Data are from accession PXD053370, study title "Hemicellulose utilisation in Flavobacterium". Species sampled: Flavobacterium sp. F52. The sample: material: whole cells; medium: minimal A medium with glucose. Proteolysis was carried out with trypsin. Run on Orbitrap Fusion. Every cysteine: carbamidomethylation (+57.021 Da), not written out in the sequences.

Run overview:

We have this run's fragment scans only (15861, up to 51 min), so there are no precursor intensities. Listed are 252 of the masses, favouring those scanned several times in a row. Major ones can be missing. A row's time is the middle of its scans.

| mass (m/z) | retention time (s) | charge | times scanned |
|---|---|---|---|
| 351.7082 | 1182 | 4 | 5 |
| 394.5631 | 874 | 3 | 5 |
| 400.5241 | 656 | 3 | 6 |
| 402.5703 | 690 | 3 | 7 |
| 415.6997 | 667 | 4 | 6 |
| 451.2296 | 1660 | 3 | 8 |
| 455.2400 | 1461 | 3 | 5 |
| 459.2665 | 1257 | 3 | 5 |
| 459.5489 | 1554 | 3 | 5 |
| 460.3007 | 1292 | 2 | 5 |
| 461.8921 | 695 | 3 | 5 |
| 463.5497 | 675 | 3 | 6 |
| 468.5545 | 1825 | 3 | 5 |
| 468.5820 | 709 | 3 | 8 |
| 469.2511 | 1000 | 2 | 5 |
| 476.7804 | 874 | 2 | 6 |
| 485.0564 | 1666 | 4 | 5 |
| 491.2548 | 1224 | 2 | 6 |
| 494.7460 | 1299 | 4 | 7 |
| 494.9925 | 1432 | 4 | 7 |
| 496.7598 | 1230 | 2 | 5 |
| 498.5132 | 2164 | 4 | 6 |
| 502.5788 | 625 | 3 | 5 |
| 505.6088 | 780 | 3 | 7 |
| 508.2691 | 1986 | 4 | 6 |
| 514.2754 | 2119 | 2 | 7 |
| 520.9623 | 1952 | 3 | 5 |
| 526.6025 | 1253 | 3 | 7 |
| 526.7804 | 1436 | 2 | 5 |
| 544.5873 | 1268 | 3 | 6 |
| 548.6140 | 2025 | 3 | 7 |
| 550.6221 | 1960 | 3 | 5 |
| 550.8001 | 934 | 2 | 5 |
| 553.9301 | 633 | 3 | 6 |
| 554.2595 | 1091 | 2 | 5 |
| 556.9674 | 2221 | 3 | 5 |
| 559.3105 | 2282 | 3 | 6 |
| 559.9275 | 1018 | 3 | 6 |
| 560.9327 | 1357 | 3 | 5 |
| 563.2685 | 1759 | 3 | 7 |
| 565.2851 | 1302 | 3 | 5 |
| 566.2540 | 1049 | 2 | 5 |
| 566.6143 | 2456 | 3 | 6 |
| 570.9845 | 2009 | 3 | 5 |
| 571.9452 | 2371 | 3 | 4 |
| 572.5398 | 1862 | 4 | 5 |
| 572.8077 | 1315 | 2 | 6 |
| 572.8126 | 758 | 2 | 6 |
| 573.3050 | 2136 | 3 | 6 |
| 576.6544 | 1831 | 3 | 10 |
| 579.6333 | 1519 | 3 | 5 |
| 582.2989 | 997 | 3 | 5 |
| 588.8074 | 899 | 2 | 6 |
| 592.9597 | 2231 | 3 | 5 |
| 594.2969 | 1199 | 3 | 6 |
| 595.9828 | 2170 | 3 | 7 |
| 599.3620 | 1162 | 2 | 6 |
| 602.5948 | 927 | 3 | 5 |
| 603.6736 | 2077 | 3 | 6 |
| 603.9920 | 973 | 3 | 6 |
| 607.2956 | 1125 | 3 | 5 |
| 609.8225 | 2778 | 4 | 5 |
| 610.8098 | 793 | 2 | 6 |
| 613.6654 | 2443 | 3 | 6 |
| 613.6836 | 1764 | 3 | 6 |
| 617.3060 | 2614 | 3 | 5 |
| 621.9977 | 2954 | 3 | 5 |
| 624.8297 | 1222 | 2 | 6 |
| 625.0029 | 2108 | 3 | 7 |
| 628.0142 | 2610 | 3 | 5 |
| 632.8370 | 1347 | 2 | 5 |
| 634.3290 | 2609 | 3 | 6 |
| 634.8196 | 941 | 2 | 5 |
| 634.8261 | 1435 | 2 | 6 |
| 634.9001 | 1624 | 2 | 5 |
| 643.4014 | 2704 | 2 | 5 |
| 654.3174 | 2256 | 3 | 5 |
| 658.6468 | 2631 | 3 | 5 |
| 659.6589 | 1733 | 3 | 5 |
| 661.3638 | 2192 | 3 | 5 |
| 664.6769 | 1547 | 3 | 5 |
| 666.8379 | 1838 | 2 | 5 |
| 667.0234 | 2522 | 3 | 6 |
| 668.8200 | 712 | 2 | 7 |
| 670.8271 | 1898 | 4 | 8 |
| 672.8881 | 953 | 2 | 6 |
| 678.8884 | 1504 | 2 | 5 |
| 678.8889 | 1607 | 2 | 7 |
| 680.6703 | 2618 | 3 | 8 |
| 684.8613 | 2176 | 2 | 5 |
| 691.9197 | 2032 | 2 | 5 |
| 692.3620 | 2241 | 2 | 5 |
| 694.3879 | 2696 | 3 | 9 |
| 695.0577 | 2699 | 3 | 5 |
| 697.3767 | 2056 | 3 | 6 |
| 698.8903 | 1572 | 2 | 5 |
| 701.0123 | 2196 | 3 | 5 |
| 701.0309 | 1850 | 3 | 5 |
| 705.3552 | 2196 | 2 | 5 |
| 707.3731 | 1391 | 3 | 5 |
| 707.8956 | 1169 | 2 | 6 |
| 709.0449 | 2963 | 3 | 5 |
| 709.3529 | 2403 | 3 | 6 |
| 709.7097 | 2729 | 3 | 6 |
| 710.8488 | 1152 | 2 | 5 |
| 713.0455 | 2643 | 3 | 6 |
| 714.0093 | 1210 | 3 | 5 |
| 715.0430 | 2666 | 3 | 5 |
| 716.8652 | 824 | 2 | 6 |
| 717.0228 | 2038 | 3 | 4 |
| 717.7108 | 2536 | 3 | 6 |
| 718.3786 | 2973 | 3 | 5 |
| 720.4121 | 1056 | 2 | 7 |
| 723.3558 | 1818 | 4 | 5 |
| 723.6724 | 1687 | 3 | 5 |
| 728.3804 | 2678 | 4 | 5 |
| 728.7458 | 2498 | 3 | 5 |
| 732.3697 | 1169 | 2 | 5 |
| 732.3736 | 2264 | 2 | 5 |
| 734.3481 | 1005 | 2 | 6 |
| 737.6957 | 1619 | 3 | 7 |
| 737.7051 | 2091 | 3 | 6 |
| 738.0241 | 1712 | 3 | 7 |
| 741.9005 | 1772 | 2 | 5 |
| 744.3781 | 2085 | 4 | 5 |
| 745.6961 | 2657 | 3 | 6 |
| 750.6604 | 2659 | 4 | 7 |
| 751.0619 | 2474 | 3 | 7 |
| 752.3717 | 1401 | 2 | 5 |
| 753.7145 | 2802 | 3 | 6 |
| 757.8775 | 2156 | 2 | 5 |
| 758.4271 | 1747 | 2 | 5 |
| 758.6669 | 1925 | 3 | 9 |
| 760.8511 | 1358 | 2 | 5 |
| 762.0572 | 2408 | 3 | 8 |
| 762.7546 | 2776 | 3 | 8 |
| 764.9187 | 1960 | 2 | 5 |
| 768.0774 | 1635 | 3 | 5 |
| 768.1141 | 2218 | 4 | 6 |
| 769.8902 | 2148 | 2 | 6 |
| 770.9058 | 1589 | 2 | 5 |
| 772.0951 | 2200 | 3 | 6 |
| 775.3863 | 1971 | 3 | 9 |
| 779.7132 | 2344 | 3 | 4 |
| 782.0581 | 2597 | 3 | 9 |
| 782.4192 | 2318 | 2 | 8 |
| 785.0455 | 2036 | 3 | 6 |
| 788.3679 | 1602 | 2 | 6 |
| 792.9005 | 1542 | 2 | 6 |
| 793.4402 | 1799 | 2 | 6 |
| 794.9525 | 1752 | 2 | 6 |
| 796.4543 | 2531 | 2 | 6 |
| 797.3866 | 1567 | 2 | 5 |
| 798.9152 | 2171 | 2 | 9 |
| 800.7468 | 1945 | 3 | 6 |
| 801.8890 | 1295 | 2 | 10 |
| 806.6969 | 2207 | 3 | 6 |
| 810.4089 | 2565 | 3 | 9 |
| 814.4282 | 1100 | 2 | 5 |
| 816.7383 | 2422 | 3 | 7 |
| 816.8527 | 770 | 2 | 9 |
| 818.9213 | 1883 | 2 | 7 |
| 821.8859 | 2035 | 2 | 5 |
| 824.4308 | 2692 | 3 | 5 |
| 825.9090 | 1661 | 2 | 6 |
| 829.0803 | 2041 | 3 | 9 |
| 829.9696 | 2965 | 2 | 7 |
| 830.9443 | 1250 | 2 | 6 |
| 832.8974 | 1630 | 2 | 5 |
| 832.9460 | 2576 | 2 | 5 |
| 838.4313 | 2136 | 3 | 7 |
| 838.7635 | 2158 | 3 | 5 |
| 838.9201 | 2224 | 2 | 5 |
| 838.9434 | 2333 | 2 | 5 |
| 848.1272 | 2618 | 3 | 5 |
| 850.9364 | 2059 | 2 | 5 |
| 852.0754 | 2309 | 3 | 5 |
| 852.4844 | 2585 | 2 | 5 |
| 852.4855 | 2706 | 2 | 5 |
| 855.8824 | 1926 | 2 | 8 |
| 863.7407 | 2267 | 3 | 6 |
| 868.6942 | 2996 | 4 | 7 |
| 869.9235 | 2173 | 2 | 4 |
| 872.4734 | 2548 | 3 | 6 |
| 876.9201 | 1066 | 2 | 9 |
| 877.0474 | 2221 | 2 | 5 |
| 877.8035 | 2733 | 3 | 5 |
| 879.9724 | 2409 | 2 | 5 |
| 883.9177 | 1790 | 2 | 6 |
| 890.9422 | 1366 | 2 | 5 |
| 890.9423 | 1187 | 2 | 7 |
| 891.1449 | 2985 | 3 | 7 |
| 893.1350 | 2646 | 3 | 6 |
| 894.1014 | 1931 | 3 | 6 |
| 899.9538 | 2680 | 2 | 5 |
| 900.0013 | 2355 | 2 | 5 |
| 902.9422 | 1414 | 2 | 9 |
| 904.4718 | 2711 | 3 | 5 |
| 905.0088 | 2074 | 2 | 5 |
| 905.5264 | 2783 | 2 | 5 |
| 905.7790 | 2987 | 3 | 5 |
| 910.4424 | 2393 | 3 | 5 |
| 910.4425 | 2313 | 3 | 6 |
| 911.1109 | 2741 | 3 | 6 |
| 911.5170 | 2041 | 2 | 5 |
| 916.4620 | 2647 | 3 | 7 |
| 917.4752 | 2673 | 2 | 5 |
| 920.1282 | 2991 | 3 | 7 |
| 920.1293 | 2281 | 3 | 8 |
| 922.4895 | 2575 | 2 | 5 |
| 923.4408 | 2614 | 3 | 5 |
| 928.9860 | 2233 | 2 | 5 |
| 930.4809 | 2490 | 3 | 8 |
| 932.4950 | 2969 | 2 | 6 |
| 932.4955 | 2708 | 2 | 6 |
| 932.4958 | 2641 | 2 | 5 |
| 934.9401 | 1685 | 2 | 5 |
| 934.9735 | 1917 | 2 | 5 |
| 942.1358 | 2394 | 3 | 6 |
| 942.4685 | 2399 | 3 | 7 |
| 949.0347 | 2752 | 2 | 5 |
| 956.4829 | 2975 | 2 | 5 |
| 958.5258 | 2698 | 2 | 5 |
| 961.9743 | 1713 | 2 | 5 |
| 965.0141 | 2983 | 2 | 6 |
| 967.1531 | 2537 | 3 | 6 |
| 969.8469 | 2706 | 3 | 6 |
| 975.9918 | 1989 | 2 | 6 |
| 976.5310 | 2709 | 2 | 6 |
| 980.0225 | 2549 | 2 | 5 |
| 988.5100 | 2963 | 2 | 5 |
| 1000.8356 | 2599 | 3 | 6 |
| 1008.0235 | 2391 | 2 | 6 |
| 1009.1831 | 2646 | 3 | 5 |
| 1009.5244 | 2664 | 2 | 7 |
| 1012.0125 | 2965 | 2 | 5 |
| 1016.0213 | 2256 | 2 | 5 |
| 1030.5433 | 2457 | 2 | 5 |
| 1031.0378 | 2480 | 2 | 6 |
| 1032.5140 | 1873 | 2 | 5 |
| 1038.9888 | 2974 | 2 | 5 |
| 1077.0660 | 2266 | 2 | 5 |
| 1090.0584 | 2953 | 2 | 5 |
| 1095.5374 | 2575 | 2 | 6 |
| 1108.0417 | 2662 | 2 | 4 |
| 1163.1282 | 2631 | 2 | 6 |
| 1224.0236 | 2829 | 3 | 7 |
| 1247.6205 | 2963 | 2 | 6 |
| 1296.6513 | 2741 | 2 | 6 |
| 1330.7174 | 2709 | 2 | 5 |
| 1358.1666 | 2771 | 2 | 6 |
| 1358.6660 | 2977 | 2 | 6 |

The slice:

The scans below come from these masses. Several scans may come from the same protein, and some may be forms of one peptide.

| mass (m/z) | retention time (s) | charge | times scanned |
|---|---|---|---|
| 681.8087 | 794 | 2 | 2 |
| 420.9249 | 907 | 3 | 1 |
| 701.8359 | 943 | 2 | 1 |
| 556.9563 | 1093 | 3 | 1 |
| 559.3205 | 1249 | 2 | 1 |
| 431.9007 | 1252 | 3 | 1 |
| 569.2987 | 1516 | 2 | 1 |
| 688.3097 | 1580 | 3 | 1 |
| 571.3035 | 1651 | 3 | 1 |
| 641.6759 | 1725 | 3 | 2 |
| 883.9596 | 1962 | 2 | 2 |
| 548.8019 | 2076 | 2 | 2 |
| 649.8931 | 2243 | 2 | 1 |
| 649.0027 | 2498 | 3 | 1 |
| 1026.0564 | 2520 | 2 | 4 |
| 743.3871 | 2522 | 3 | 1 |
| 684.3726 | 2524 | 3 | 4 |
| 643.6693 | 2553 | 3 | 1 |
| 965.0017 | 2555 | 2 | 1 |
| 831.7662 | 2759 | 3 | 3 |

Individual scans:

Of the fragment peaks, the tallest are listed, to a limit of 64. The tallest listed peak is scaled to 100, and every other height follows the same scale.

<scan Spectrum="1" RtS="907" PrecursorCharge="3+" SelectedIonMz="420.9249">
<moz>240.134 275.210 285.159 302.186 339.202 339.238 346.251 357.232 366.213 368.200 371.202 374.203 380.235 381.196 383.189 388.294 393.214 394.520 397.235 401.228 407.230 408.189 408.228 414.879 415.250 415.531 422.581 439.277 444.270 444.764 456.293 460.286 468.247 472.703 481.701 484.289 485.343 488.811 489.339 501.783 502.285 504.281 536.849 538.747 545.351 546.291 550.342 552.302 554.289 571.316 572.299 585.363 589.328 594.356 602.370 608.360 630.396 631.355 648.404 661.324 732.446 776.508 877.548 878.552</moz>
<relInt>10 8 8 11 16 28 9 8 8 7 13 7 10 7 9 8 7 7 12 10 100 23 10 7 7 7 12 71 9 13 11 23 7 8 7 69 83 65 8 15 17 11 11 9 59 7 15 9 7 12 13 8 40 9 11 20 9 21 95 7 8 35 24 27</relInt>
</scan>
Possible peptides:
1. GNLVTKYPIKK: near certain, 99%
Source protein: DNA gyrase subunit A (gyrA_2, A0AAC9GGC4, Flavobacterium anhuiense)
Assignments:
- y(5), 648.404
- y(4), 485.343
- y(7)^2, 439.277
- y(8)^2, 488.811
- y(9)^2, 545.351
- y(6), 776.508
- int. PIK, 339.238
- y(7) M+1, 878.552
- y(7), 877.548
- y(10)^2, 602.370
- y(9)-17^2, 536.849
- y(6)-17^2, 380.235
- y(3), 388.294
- b(3), 285.159
- b(4)-18, 366.213
- y(2), 275.210
- int. TKY, 393.214
- b(5)-17, 468.247
- precursor-17^3, 415.250
- int. YPI, 374.203

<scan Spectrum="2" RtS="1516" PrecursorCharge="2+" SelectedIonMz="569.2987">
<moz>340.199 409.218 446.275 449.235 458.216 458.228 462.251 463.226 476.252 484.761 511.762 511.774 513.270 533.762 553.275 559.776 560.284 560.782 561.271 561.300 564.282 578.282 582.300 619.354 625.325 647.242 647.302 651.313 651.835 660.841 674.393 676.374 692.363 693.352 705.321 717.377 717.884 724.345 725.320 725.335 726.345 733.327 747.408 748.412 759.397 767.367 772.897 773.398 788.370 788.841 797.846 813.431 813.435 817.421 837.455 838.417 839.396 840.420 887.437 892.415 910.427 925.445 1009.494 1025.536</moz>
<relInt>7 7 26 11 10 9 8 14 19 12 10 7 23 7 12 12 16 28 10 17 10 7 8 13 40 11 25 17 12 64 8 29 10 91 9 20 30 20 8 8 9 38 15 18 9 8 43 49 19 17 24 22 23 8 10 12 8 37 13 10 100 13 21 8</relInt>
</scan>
Possible peptides:
1. KVWFDDTVK: near certain, 99%
Source protein: DNA gyrase subunit A (gyrA_2, A0AAC9GGC4, Flavobacterium anhuiense)
Assignments:
- y(7), 910.427
- precursor-17^2, 560.782
- y(8), 1009.494
- y(6), 724.345
- precursor-18^2, 560.284
- b(7), 892.415
- y(4), 462.251
Further peaks fit a co-eluting peptide: IGKFPFSASGK (2+, m/z 569.81): b(4) 446.275, y(5) 449.235, y(7) 693.352, y(8) 840.420, y(10) 1025.536

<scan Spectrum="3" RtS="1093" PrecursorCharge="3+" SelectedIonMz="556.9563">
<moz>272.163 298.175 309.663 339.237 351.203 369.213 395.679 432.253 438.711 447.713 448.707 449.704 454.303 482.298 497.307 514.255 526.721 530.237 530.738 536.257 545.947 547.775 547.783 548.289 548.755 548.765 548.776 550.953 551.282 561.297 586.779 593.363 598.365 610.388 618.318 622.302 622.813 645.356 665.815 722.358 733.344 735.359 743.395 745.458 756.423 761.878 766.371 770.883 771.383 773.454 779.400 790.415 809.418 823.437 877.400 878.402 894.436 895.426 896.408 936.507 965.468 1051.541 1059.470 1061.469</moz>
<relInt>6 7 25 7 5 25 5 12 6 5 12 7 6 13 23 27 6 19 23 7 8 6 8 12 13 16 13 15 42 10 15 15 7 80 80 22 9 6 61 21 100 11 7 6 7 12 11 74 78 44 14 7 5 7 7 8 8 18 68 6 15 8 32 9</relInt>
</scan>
Possible peptides:
1. KPISAIYYDGEKER: near certain, 99%
Source protein: DNA gyrase subunit A (gyrA_2, A0AAC9GGC4, Flavobacterium anhuiense)
Assignments:
- y(6), 733.344
- y(5), 618.318
- b(6), 610.388
- y(13)^2 M+1, 771.383
- y(13)^2, 770.883
- y(7), 896.408
- y(11)^2, 665.815
- b(7), 773.454
- precursor-17^3, 551.282
- y(8), 1059.470
- y(13)^3, 514.255
- y(5)^2, 309.663
- int. PISA, 369.213
- y(8)^2 M+1, 530.738
- b(5), 497.307
- y(10)^2, 622.302
- y(12)^2, 722.358
- y(8)^2, 530.237
- b(6)-17, 593.363
- y(9)^2, 586.779
- precursor-18^3, 550.953
- int. PISAI, 482.298
- y(3), 432.253
- y(13)-18^2, 761.878
- y(7)^2, 448.707
- y(4), 561.297
- b(9), 1051.541
- y(7)-18, 878.402
- b(7)-17, 756.423
- b(3), 339.237
- int. PIS, 298.175
- b(8), 936.507
- a(7), 745.458
- int. PISAIY, 645.356

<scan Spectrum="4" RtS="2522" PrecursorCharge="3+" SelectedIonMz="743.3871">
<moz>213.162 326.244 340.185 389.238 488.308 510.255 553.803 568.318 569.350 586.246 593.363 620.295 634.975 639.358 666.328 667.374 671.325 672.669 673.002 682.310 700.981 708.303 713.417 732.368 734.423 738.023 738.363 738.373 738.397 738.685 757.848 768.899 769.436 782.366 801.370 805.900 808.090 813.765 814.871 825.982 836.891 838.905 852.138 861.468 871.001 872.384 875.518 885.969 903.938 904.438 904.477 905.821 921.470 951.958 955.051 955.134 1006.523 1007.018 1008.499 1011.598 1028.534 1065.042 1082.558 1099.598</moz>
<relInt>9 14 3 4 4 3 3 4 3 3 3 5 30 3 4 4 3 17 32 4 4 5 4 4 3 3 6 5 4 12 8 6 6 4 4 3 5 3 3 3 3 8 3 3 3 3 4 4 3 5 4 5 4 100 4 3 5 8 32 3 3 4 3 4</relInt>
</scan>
Possible peptides:
1. VIIPELSTHFDEDMIVLEK: very likely, 90%
Source protein: DNA gyrase subunit A (gyrA_2, A0AAC9GGC4, Flavobacterium anhuiense)
Assignments:
- y(16)^2, 951.958
- y(17)^3 M+1, 673.002
- y(17)^2, 1008.499
- y(16)^3, 634.975
- y(17)^3, 672.669
- b(3), 326.244
- b(2), 213.162
- y(14)^2, 838.905
- y(13)^2, 782.366
- y(4), 488.308
- y(3), 389.238
- y(18)^2, 1065.042
- int. IPE, 340.185

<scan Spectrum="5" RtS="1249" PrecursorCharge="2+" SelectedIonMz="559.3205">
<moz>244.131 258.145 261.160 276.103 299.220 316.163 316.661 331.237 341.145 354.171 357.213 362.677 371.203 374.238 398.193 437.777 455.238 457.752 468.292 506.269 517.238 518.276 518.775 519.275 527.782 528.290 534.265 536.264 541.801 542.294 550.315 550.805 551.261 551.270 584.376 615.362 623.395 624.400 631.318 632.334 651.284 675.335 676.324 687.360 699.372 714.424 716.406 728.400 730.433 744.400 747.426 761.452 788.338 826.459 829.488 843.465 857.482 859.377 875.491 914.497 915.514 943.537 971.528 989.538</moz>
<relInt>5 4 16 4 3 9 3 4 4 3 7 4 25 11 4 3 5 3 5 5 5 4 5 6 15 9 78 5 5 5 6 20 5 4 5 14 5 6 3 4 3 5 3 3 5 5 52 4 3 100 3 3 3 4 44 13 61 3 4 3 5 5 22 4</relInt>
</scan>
Possible peptides:
1. RVDYPIINK: near certain, 99%
Source protein: DUF4861 domain-containing protein (SAMN02927916_4109, A0ABY0M1T7, Flavobacterium anhuiense)
Assignments:
- b(6), 744.400
- b(4), 534.265
- b(7), 857.482
- a(6), 716.406
- a(7), 829.488
- b(3), 371.203
- b(8), 971.528
- precursor-17^2, 550.805
- y(3), 374.238
- b(5)^2, 316.163
- y(3)-17, 357.213
- precursor-18^2, 550.315
- a(4), 506.269
- b(4)-17, 517.238
- a(8), 943.537
- y(2)-17, 244.131
- y(5), 584.376
- b(3)-17, 354.171
- b(5), 631.318

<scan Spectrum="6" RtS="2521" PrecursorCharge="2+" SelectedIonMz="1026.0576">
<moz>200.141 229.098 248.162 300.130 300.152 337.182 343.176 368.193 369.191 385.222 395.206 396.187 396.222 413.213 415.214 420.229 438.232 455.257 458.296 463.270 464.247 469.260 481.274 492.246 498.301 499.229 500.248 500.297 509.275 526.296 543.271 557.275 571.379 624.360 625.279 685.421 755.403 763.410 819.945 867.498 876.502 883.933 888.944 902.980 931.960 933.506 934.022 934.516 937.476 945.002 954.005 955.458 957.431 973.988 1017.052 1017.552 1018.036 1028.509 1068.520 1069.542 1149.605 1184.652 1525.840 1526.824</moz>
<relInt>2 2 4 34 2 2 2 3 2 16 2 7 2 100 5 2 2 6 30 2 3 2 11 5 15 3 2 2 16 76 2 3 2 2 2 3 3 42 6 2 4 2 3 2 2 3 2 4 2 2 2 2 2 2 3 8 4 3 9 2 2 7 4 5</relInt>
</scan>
Possible peptides:
1. ANNLIPMLSAGFHNIPLTK: near certain, 98%
Assignments:
- b(4), 413.213
- b(5), 526.296
- y(14)^2, 763.410
- b(3), 300.130
- y(4), 458.296
- b(5)-17, 509.275
- a(5), 498.301
- precursor-17^2, 1017.552
- b(4)-17, 396.187
- y(11), 1184.652
- y(15)^2, 819.945
- int. NNLI, 455.257
- y(16)^2, 876.502
- y(2), 248.162
- y(6), 685.421
- precursor-18^2, 1017.052
- y(17)^2, 933.506
- int. PMLSAG, 557.275
- y(5), 571.379
- b(9)-17, 937.476
- int. PM, 229.098
- b(4)-18, 395.206
- y(16)-18^2, 867.498

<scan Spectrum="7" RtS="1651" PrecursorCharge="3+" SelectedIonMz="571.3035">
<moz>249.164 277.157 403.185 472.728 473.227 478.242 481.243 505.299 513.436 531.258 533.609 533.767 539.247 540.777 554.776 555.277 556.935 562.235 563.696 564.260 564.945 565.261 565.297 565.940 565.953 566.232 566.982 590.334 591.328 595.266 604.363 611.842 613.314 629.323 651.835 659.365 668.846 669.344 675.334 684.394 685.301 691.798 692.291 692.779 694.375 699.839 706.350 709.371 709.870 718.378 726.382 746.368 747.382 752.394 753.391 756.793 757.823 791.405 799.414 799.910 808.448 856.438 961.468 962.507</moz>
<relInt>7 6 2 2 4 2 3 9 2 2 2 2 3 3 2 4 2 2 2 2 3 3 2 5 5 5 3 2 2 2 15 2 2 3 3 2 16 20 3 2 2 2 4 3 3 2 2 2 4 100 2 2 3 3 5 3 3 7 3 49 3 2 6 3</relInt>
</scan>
Possible peptides:
1. LYVNREEGFVGTSLK: near certain, 99%
Source protein: DNA gyrase subunit A (gyrA_2, A0AAC9GGC4, Flavobacterium anhuiense)
Assignments:
- y(13)^2, 718.378
- y(14)^2, 799.910
- y(12)^2 M+1, 669.344
- y(12)^2, 668.846
- y(6), 604.363
- y(5), 505.299
- y(14)-17^2, 791.405
- a(2), 249.164
- b(2), 277.157
- b(8), 961.468
- y(13)-17^2, 709.870
- y(8), 808.448
- b(8)^2, 481.243
- b(8)-17^2, 472.728
- y(10)^2, 533.767
- y(13)-18^2, 709.371
- b(9)^2, 554.776
- precursor-18^3, 565.297
- y(14)^3, 533.609

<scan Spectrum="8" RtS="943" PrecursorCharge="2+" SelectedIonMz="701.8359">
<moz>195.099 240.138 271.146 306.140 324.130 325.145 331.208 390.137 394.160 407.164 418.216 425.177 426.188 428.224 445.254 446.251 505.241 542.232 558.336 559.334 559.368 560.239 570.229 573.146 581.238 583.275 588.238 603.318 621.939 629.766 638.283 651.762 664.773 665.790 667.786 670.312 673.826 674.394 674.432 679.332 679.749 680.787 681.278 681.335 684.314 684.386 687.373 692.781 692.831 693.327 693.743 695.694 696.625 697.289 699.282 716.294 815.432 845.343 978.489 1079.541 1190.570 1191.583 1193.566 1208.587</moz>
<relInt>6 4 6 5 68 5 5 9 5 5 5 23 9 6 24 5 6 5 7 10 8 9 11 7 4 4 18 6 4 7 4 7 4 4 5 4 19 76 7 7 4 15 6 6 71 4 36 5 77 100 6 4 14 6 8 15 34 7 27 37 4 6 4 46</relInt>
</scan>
Possible peptides:
1. GHETYQEINGVR: near certain, 99%
Source protein: UDP-N-acetylmuramoyl-L-alanyl-D-glutamate--2,6-diaminopimelate ligase (murE, A0A246GDN6, Flavobacterium columnare)
Assignments:
- precursor-17^2, 693.327
- precursor-18^2, 692.831
- b(3), 324.130
- y(10), 1208.587
- y(9), 1079.541
- y(6), 687.373
- y(7), 815.432
- y(8), 978.489
- y(4), 445.254
- b(4), 425.177
- b(5), 588.238
- b(6), 716.294
- b(5)-18, 570.229
- b(6)-17, 699.282
- y(5), 558.336
- b(7), 845.343
- y(4)-17, 428.224
- int. ETY, 394.160
- b(4)-18, 407.164
- y(3), 331.208
- y(10)-18, 1190.570

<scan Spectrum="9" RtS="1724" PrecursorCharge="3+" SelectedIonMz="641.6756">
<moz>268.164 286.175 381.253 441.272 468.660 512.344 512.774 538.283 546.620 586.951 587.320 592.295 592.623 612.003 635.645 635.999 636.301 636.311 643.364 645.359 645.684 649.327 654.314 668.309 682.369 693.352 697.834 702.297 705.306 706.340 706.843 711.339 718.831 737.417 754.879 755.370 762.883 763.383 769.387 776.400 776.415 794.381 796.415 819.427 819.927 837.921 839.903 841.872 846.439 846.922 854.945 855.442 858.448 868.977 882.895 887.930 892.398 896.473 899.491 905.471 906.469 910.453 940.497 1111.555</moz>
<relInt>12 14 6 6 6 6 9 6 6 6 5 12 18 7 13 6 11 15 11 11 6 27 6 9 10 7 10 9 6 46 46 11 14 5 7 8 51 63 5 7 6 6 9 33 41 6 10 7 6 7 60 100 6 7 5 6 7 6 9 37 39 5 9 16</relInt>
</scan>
Possible peptides:
1. ITAIINWSEVNNQHKR: near certain, 99%
Source protein: GTP cyclohydrolase (SAMN02927916_1497, A0ABY0LKU7, Flavobacterium anhuiense)
Assignments:
- y(14)^2 M+1, 855.442
- y(12)^2 M+1, 763.383
- y(14)^2, 854.945
- y(12)^2, 762.883
- y(11)^2 M+1, 706.843
- y(11)^2, 706.340
- y(13)^2 M+1, 819.927
- y(15)^2, 905.471
- y(13)^2, 819.427
- y(10)^2, 649.327
- y(9), 1111.555
- b(3), 286.175
- b(3)-18, 268.164
- y(5), 682.369
- y(11)-17^2, 697.834
- b(8), 899.491
- y(8)^2, 512.774
- y(6), 796.415
- b(4)-18, 381.253
- y(13)^3, 546.620
- precursor-17^3, 635.999
- y(15)-18^2, 896.473
- y(14)-17^2, 846.439
- b(5), 512.344

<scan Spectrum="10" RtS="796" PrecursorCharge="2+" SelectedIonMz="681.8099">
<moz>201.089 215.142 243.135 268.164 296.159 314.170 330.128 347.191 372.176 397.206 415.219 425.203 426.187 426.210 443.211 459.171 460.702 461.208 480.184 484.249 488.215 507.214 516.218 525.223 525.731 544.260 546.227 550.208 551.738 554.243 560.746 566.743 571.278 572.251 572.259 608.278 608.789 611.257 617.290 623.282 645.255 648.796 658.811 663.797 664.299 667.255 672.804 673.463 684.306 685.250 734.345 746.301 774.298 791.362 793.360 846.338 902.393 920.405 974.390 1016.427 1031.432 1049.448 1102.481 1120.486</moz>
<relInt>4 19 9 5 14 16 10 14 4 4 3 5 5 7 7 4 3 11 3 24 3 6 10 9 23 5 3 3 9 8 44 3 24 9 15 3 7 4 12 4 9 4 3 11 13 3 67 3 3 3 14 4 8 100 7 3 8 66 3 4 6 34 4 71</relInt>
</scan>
Possible peptides:
1. EIAEEGYSHAEK: near certain, 99%
Assignments:
- y(7), 791.362
- y(10), 1120.486
- precursor-18^2, 672.804
- y(8), 920.405
- y(10)^2, 560.746
- y(9), 1049.448
- y(4), 484.249
- y(5), 571.278
- a(2), 215.142
- b(3), 314.170
- b(5), 572.259
- b(3)-18, 296.159
- y(6), 734.345
- y(3), 347.191
- y(11)^2, 617.290
- y(9)-18^2, 516.218
- int. AEE, 330.128
- y(9)^2, 525.223
- b(2), 243.135
- y(10)-18^2, 551.738
- y(8)-18, 902.393
- b(5)-18, 554.243
- b(4), 443.211
- y(9)-18, 1031.432
- a(5), 544.260
- b(4)-18, 425.203
- y(10)-18, 1102.481
- b(9), 1016.427
- b(6)-18, 611.257
- y(8)^2, 460.702
- a(4), 415.219
- y(11)-18^2, 608.278

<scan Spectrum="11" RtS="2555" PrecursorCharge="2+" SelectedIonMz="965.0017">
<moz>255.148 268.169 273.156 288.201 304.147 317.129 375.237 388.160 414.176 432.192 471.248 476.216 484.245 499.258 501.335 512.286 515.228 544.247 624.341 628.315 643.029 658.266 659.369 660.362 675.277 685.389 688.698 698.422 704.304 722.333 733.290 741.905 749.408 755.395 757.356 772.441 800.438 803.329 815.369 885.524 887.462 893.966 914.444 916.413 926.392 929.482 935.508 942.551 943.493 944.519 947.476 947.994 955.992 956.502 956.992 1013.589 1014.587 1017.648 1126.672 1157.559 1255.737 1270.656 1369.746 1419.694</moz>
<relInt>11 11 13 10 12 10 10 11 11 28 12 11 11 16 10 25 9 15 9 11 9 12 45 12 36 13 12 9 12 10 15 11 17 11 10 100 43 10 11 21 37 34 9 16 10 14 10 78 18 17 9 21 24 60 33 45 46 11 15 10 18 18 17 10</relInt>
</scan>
Possible peptides:
1. AAGMTQDQLAGILFHSLR: near certain, 99%
Source protein: Glyoxylase, beta-lactamase superfamily II (SAMN02927916_2903, A0ABY0LUW5, Flavobacterium anhuiense)
Assignments:
- y(6), 772.441
- y(8), 942.551
- precursor-17^2, 956.502
- y(9) M+1, 1014.587
- y(5), 659.369
- y(9), 1013.589
- b(7), 675.277
- y(16)^2, 893.966
- b(5), 432.192
- y(4), 512.286
- precursor-18^2, 955.992
- y(7), 885.524
- b(13), 1270.656
- y(12), 1369.746
- y(13)^2, 749.408
- b(9), 916.413
- y(10), 1126.672
- y(17)^2, 929.482
- y(12)^2, 685.389
- b(5)-18, 414.176
- y(3), 375.237
- b(8), 803.329
- b(12), 1157.559
- y(2), 288.201

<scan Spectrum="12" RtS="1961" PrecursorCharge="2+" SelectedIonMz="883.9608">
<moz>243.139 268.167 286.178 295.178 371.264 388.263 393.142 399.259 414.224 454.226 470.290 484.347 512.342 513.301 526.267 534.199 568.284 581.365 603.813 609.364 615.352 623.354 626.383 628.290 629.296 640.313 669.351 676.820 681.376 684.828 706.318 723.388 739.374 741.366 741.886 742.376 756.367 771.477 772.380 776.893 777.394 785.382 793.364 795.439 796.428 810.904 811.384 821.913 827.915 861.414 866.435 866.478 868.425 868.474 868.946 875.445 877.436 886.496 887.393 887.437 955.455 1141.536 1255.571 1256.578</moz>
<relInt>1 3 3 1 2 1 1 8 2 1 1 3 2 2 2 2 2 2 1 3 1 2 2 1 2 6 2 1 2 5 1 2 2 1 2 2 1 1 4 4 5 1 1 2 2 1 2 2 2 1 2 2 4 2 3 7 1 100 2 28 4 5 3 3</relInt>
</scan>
Relative to scan 9, this peptide measures about 156.10 Da lighter. The peaks in common include scan 9's b(3) and b(5). Shifted by that mass, divided by the ion's charge: scan 9's y(5) to 526.267 (y(4) here), y(6) to 640.313 (y(5) here), y(9) to 955.455 (y(8) here), y(11)^2 to 628.290 (y(10)^2 here), y(12)^2 to 684.828 (y(11)^2 here).
Possible peptides:
1. ITAIINWSEVNNQHK: near certain, 99%
Source protein: GTP cyclohydrolase (SAMN02927916_1497, A0ABY0LKU7, Flavobacterium anhuiense)
Assignments:
- b(4), 399.259
- precursor-17^2, 875.445
- y(5), 640.313
- y(11)^2, 684.828
- y(9), 1141.536
- y(13)^2 M+1, 777.394
- y(7), 868.425
- y(13)^2, 776.893
- y(8), 955.455
- b(6)-17, 609.364
- y(10) M+1, 1256.578
- a(5), 484.347
- y(10), 1255.571
- b(3)-18, 268.167
- b(3), 286.178
- y(6), 739.374
- a(4), 371.264
- b(5), 512.342
- b(6), 626.383
- y(4), 526.267
- b(7)-17, 795.439
- y(12)^2, 741.366
- y(10)^2, 628.290
- b(14)^2, 810.904

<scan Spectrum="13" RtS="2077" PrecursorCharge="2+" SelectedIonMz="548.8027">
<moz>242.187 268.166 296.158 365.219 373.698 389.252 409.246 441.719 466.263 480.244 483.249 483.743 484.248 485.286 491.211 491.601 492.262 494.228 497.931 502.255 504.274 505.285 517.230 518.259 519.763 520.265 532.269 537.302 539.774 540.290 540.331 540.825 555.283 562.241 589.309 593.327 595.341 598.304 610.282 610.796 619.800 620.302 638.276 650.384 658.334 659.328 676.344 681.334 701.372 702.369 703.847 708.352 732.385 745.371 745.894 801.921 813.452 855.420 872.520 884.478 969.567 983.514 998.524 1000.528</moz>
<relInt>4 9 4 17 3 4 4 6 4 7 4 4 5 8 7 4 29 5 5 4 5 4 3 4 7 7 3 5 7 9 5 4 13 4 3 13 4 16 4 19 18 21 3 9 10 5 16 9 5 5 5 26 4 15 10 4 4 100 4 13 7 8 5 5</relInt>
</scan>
Possible peptides:
1. LKFDIDFAK: near certain, 99%
Source protein: DNA gyrase subunit A (gyrA_2, A0AAC9GGC4, Flavobacterium anhuiense)
Assignments:
- y(7), 855.420
- y(8)^2, 492.262
- y(6), 708.352
- y(3), 365.219
- y(5), 593.327
- precursor-17^2, 540.290
- y(8), 983.514
- y(4), 480.244
- int. FDID, 491.211
- b(4), 504.274
- y(8)-17^2 M+1, 484.248
- y(8)-17^2, 483.743
- b(6), 732.385
- y(8)-18^2, 483.249
- b(3), 389.252
- b(2), 242.187

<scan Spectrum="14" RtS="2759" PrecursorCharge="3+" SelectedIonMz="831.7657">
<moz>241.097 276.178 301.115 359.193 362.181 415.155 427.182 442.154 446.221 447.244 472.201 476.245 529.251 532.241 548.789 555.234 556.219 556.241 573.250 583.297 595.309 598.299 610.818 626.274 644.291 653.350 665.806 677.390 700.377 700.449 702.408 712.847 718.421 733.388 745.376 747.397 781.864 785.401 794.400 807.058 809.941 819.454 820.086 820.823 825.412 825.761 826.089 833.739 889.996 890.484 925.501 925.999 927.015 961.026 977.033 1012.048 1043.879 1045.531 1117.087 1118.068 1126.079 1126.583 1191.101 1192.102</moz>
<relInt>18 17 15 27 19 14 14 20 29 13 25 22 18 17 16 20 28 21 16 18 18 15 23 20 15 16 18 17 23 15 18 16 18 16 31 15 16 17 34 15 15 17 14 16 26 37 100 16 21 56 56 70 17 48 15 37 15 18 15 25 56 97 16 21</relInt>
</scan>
Possible peptides:
1. IEDNTAADVEILIHLFPGVSPDK: very likely, 90%
Source protein: DNA gyrase subunit A (gyrA_2, A0AAC9GGC4, Flavobacterium anhuiense)
Assignments:
- precursor-17^3, 826.089
- y(21)^2 M+1, 1126.583
- y(17)^2 M+1, 925.999
- y(21)^2, 1126.079
- y(17)^2, 925.501
- y(18)^2, 961.026
- precursor-18^3, 825.761
- y(4), 446.221
- b(5)-17, 556.219
- y(3), 359.193
- b(4), 472.201
- y(16)^2, 889.996
- b(6)-18, 626.274
- b(5)-18, 555.234
- y(13)^2, 718.421
- y(10)^2, 548.789
- b(5), 573.250
- b(6), 644.291
- y(21)-18^2, 1117.087

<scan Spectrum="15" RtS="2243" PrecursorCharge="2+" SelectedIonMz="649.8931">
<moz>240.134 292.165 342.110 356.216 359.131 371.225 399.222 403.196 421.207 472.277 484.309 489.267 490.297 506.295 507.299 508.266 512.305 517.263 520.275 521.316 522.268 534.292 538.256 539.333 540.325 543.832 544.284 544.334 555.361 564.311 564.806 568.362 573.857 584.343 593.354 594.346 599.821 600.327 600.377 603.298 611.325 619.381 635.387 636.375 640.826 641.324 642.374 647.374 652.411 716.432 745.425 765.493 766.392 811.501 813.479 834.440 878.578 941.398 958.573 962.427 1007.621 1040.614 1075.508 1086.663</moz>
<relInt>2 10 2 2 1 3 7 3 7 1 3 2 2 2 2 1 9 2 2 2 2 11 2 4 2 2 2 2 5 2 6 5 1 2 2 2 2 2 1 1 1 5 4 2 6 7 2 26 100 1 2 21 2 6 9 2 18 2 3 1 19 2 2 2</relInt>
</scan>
Possible peptides:
1. YKELLPPGIRI: near certain, 99%
Source protein: N-acetyltransferase domain-containing protein (BB050_02401, A0A1G5JIS6, Flavobacterium anhuiense)
Assignments:
- y(6), 652.411
- b(5), 647.374
- y(7), 765.493
- y(9), 1007.621
- y(8), 878.578
- b(4), 534.292
- b(2), 292.165
- b(3), 421.207
- y(10)^2, 568.362
- y(5), 555.361
- a(5), 619.381
- y(6)-17, 635.387
- int. KELL, 484.309
- int. KEL, 371.225
- b(3)-18, 403.196
- b(10)^2, 584.343
- int. PPGIR, 521.316
- b(9)^2, 506.295
- b(4)-17, 517.263
- int. ELL, 356.216

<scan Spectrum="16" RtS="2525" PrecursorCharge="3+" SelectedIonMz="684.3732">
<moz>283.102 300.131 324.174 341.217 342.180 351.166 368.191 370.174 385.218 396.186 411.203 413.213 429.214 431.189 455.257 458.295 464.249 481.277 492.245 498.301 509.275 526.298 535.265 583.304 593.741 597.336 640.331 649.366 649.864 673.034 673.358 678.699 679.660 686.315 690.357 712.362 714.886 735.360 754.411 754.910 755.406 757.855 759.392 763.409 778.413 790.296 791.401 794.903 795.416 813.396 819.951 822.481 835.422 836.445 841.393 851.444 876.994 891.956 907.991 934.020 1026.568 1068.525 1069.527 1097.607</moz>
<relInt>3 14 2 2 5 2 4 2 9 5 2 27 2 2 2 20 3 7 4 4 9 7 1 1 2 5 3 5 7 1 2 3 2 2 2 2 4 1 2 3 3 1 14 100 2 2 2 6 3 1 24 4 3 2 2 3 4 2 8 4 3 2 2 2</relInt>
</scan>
The same neutral mass as scan 6, in a different charge state and at about the same time. Shared peaks include scan 6's b(3), b(4), b(5), y(4), y(14)^2 and y(15)^2.
Possible peptides:
1. ANNLIPMLSAGFHNIPLTK: near certain, 99%
Assignments:
- y(14)^2, 763.409
- b(4), 413.213
- y(15)^2, 819.951
- y(4), 458.295
- b(3), 300.131
- a(4), 385.218
- b(5)-17, 509.275
- y(12)^2 M+1, 649.864
- b(5), 526.298
- b(4)-17, 396.186
- y(12)^2, 649.366
- y(13)^2, 714.886
- a(5), 498.301
- y(7), 822.481
- y(14)-18^2 M+2, 755.406
- precursor-17^3, 678.699
- y(9), 1026.568
- y(14)-18^2 M+1, 754.910
- b(3)-17, 283.102
- int. PMLS, 429.214
- y(14)-18^2, 754.411
- int. NNLI, 455.257
- y(10), 1097.607
- int. NLI, 341.217

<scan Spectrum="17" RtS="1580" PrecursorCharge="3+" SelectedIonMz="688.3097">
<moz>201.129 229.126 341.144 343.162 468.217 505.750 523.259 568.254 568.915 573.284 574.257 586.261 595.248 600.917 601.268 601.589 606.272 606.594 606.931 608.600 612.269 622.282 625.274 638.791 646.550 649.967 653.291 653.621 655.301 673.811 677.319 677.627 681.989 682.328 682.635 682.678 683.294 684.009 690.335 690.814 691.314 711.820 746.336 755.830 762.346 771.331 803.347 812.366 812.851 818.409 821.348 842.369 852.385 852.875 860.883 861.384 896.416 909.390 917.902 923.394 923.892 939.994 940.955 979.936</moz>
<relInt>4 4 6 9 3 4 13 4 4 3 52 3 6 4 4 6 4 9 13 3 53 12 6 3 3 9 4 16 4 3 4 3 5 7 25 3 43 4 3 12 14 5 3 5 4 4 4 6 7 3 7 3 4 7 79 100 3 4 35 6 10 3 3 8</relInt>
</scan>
Possible peptides:
1. DINPNEHFYLHCAGGYR: very likely, 90%
Source protein: Glyoxylase, beta-lactamase superfamily II (SAMN02927916_2903, A0ABY0LUW5, Flavobacterium anhuiense)
Assignments:
- y(14)^2 M+1, 861.384
- y(14)^2, 860.883
- y(15)^3, 612.269
- y(14)^3, 574.257
- b(6), 683.294
- y(15)^2, 917.902
- precursor-17^3, 682.635
- b(11)^2 M+1, 691.314
- y(5), 523.259
- b(11)^2, 690.814
- b(10)^2, 622.282
- b(3), 343.162
- y(16)^3, 649.967
- y(13)^2, 812.366
- int. PNE, 341.144
- y(15)-17^2, 909.390
- y(13)-18^2, 803.347
- a(6), 655.301
- y(12)-18^2, 746.336

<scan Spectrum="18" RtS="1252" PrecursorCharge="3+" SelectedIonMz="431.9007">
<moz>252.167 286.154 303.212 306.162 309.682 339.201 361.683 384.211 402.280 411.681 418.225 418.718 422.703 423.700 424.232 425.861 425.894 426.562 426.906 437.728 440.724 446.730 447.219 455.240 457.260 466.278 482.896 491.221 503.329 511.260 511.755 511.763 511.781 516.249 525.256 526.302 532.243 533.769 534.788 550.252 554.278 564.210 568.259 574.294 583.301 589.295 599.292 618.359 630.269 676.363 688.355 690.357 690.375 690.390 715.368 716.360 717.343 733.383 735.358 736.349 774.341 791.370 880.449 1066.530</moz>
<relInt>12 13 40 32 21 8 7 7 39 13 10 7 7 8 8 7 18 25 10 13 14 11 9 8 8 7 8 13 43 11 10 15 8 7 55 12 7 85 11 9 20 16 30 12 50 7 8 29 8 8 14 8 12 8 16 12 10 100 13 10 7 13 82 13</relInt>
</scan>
Against scan 2, the neutral mass is about 156.10 Da heavier. Moved by the same mass: that scan's y(4) to 618.359 (y(5) here), y(6) to 880.449 (y(7) here), y(7) to 1066.530 (y(8) here).
Possible peptides:
1. KVWFDDTVKR: near certain, 99%
Source protein: DNA gyrase subunit A (gyrA_2, A0AAC9GGC4, Flavobacterium anhuiense)
Assignments:
- y(6), 733.383
- y(8)^2, 533.769
- y(7), 880.449
- y(8)-17^2, 525.256
- y(9)^2, 583.301
- y(4), 503.329
- y(2), 303.212
- y(3), 402.280
- y(5), 618.359
- y(5)^2, 309.682
- precursor-18^3, 425.894
- int. WFDD, 564.210
- y(6)-18, 715.368
- y(7)^2, 440.724
- b(6), 791.370
- int. VW, 286.154
- y(8), 1066.530
- y(6)-17, 716.360
- y(4)^2, 252.167
- y(9)-18^2, 574.294
- b(6)-17, 774.341

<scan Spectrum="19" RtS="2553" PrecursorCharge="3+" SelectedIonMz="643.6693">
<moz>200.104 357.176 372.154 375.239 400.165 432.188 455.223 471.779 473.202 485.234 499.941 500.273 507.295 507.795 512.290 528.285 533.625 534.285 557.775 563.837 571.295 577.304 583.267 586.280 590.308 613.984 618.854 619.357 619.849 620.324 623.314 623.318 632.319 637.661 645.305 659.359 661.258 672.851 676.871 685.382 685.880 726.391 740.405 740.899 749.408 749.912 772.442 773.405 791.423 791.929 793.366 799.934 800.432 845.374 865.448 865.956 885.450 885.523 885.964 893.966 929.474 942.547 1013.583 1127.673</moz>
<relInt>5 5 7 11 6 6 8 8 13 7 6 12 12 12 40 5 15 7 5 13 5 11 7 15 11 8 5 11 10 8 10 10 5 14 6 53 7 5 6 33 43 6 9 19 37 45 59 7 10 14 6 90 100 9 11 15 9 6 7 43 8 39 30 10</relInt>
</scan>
Same neutral mass as scan 11, in a different charge state and at about the same time. Recurring here: that scan's y(6), y(7), y(8), y(9), y(12)^2, y(13)^2, y(16)^2 and y(17)^2.
Possible peptides:
1. AAGMTQDQLAGILFHSLR: near certain, 99%
Source protein: Glyoxylase, beta-lactamase superfamily II (SAMN02927916_2903, A0ABY0LUW5, Flavobacterium anhuiense)
Assignments:
- y(14)^2 M+1, 800.432
- y(14)^2, 799.934
- y(6), 772.442
- y(5), 659.359
- y(13)^2 M+1, 749.912
- y(16)^2, 893.966
- y(12)^2 M+1, 685.880
- y(4), 512.290
- y(8), 942.547
- y(13)^2, 749.408
- y(12)^2, 685.382
- y(9), 1013.583
- y(13)-17^2, 740.899
- y(15)^2 M+1, 865.956
- y(14)-17^2 M+1, 791.929
- precursor-18^3, 637.661
- y(10)^2, 563.837
- y(9)^2 M+1, 507.795
- y(9)^2, 507.295
- y(11)-17^2, 619.357
- y(15)^3, 577.304
- y(3), 375.239
- y(15)^2, 865.448
- y(14)-17^2, 791.423
- y(16)-17^2, 885.450
- y(13)-18^2, 740.405
- y(17)^2, 929.474
- y(8)^2, 471.779
- int. QDQL, 485.234
- y(12)-17^2, 676.871
- b(5), 432.188
- y(7), 885.523
- b(3), 200.104
- int. DQL, 357.176
- y(11)-18^2, 618.854

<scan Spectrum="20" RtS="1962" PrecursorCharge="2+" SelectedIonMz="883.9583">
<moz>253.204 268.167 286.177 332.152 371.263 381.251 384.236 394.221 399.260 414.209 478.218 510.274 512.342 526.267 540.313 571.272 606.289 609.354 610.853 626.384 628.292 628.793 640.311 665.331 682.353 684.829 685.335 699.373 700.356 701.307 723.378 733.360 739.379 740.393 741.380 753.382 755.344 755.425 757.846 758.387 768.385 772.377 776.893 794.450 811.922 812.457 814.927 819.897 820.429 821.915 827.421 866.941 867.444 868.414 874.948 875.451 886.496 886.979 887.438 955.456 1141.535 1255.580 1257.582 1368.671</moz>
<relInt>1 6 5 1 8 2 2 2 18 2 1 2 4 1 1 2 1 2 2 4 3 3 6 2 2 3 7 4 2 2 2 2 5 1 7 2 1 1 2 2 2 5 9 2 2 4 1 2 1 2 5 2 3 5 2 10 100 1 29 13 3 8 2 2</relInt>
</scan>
Same precursor as scan 12 and at about the same time. Shared peaks include that scan's y(7), y(8), y(9), y(10), y(10)^2, y(11)^2, y(12)^2 and y(13)^2.
Possible peptides:
1. ITAIINWSEVNNQHK: near certain, 99%
Source protein: GTP cyclohydrolase (SAMN02927916_1497, A0ABY0LKU7, Flavobacterium anhuiense)
Assignments:
- b(4), 399.260
- y(8), 955.456
- precursor-17^2, 875.451
- y(13)^2, 776.893
- y(10), 1255.580
- a(4), 371.263
- y(12)^2, 741.380
- b(3)-18, 268.167
- y(5), 640.311
- y(6), 739.379
- b(3), 286.177
- y(7), 868.414
- y(14)^2, 827.421
- b(7), 812.457
- b(5), 512.342
- b(6), 626.384
- y(11)^2, 684.829
- y(9), 1141.535
- y(10)^2 M+1, 628.793
- y(10)^2, 628.292
- precursor-18^2, 874.948
- b(4)-18, 381.251
- b(6)-17, 609.354
- y(9)^2, 571.272
- y(13)-17^2, 768.385
- y(11), 1368.671
- b(7)-18, 794.450
- y(3)-18, 394.221
- int. INW, 414.209
- y(4), 526.267

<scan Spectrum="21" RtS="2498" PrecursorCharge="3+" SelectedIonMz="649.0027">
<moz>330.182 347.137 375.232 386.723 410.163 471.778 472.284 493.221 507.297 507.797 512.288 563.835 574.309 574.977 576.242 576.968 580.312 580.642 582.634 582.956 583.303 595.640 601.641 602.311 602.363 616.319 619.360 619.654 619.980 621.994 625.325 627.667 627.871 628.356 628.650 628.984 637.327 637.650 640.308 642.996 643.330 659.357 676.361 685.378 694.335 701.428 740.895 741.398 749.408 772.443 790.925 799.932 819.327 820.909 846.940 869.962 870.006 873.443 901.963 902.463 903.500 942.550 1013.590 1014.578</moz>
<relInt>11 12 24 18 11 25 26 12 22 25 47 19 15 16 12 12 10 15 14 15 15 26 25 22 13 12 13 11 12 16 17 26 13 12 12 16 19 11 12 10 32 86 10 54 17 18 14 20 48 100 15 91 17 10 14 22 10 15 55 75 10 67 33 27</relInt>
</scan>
Against scan 11, this peptide measures about 16.00 Da heavier. The peaks in common include that scan's y(3), y(4), y(5), y(6), y(8), y(9), y(12)^2 and y(13)^2. Shifted by that mass, divided by the ion's charge: scan 11's b(8) to 819.327, y(16)^2 to 901.963.
Possible peptides:
1. AAGM(+15.99)TQDQLAGILFHSLR: very likely, 90%
2. ASGMTQDQLAGILFHSLR: long shot, 10%
Source protein: Glyoxylase, beta-lactamase superfamily II (SAMN02927916_2903, A0ABY0LUW5, Flavobacterium anhuiense)
Assignments (top candidate):
- y(6), 772.443
- y(14)^2, 799.932
- y(5), 659.357
- y(16)^2 M+1, 902.463
- y(8), 942.550
- y(16)^2, 901.963
- y(12)^2, 685.378
- y(13)^2, 749.408
- y(4), 512.288
- y(9), 1013.590
- precursor-17^3, 643.330
- y(8)^2 M+1, 472.284
- precursor-64^3, 627.667
- y(8)^2, 471.778
- y(9)^2 M+1, 507.797
- y(16)^3, 601.641
- y(3), 375.232
- y(9)^2, 507.297
- y(16)-64^2, 869.962
- y(13)-17^2 M+1, 741.398
- y(10)^2, 563.835
- y(6)^2, 386.723
- y(17)^3, 625.325
- b(8), 819.327
- y(15)^2, 873.443
- y(14)-18^2, 790.925
- y(13)-17^2, 740.895
- y(15)^3, 582.634
- y(11)-17^2, 619.360
- y(11)^2, 627.871
- b(4), 347.137
- b(6), 576.242
- y(5)^2, 330.182
- precursor-18^3, 642.996

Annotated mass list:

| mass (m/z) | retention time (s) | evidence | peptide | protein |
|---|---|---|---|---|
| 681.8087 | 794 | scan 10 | EIAEEGYSHAEK | - |
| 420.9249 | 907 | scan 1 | GNLVTKYPIKK | DNA gyrase subunit A (A0AAC9GGC4) |
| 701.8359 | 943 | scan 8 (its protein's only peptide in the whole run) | GHETYQEINGVR | murE (rests on one peptide) |
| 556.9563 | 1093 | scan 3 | KPISAIYYDGEKER | DNA gyrase subunit A (A0AAC9GGC4) |
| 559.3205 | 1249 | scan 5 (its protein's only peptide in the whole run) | RVDYPIINK | DUF4861 domain-containing protein (A0ABY0M1T7) (rests on one peptide) |
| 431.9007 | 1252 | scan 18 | KVWFDDTVKR | DNA gyrase subunit A (A0AAC9GGC4) |
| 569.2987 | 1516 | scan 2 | KVWFDDTVK | DNA gyrase subunit A (A0AAC9GGC4) |
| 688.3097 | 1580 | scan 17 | DINPNEHFYLHCAGGYR | Glyoxylase, beta-lactamase superfamily II (A0ABY0LUW5) |
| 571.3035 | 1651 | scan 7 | LYVNREEGFVGTSLK | DNA gyrase subunit A (A0AAC9GGC4) |
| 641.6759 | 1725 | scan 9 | ITAIINWSEVNNQHKR | GTP cyclohydrolase (A0ABY0LKU7) |
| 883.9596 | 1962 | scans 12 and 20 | ITAIINWSEVNNQHK | GTP cyclohydrolase (A0ABY0LKU7) |
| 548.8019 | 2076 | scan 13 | LKFDIDFAK | DNA gyrase subunit A (A0AAC9GGC4) |
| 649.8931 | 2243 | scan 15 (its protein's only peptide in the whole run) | YKELLPPGIRI | N-acetyltransferase domain-containing protein (A0A1G5JIS6) (rests on one peptide) |
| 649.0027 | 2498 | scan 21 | AAGM(+15.99)TQDQLAGILFHSLR | Glyoxylase, beta-lactamase superfamily II (A0ABY0LUW5) |
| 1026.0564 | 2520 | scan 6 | ANNLIPMLSAGFHNIPLTK | - |
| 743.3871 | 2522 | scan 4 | VIIPELSTHFDEDMIVLEK | DNA gyrase subunit A (A0AAC9GGC4) |
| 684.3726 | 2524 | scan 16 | ANNLIPMLSAGFHNIPLTK | - |
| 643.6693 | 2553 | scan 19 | AAGMTQDQLAGILFHSLR | Glyoxylase, beta-lactamase superfamily II (A0ABY0LUW5) |
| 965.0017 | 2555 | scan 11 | AAGMTQDQLAGILFHSLR | Glyoxylase, beta-lactamase superfamily II (A0ABY0LUW5) |
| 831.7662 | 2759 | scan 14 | IEDNTAADVEILIHLFPGVSPDK | DNA gyrase subunit A (A0AAC9GGC4) |

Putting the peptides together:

- Scans 1, 2, 3, 4, 7, 13, 14 and 18: 8 peptides of DNA gyrase subunit A (gyrA_2, A0AAC9GGC4, Flavobacterium anhuiense). These scans cover residues 313-335, 531-545, 664-672, 682-692, 707-716, 746-764 and 769-782 of its 904 residues.
- Scans 9, 12 and 20: 2 peptides of GTP cyclohydrolase (SAMN02927916_1497, A0ABY0LKU7, Flavobacterium anhuiense). These scans cover residues 70-85 of its 372 residues.
- Scans 11, 17, 19 and 21: 2 peptides of Glyoxylase, beta-lactamase superfamily II (SAMN02927916_2903, A0ABY0LUW5, Flavobacterium anhuiense). These scans cover residues 149-166 and 411-427 of its 472 residues.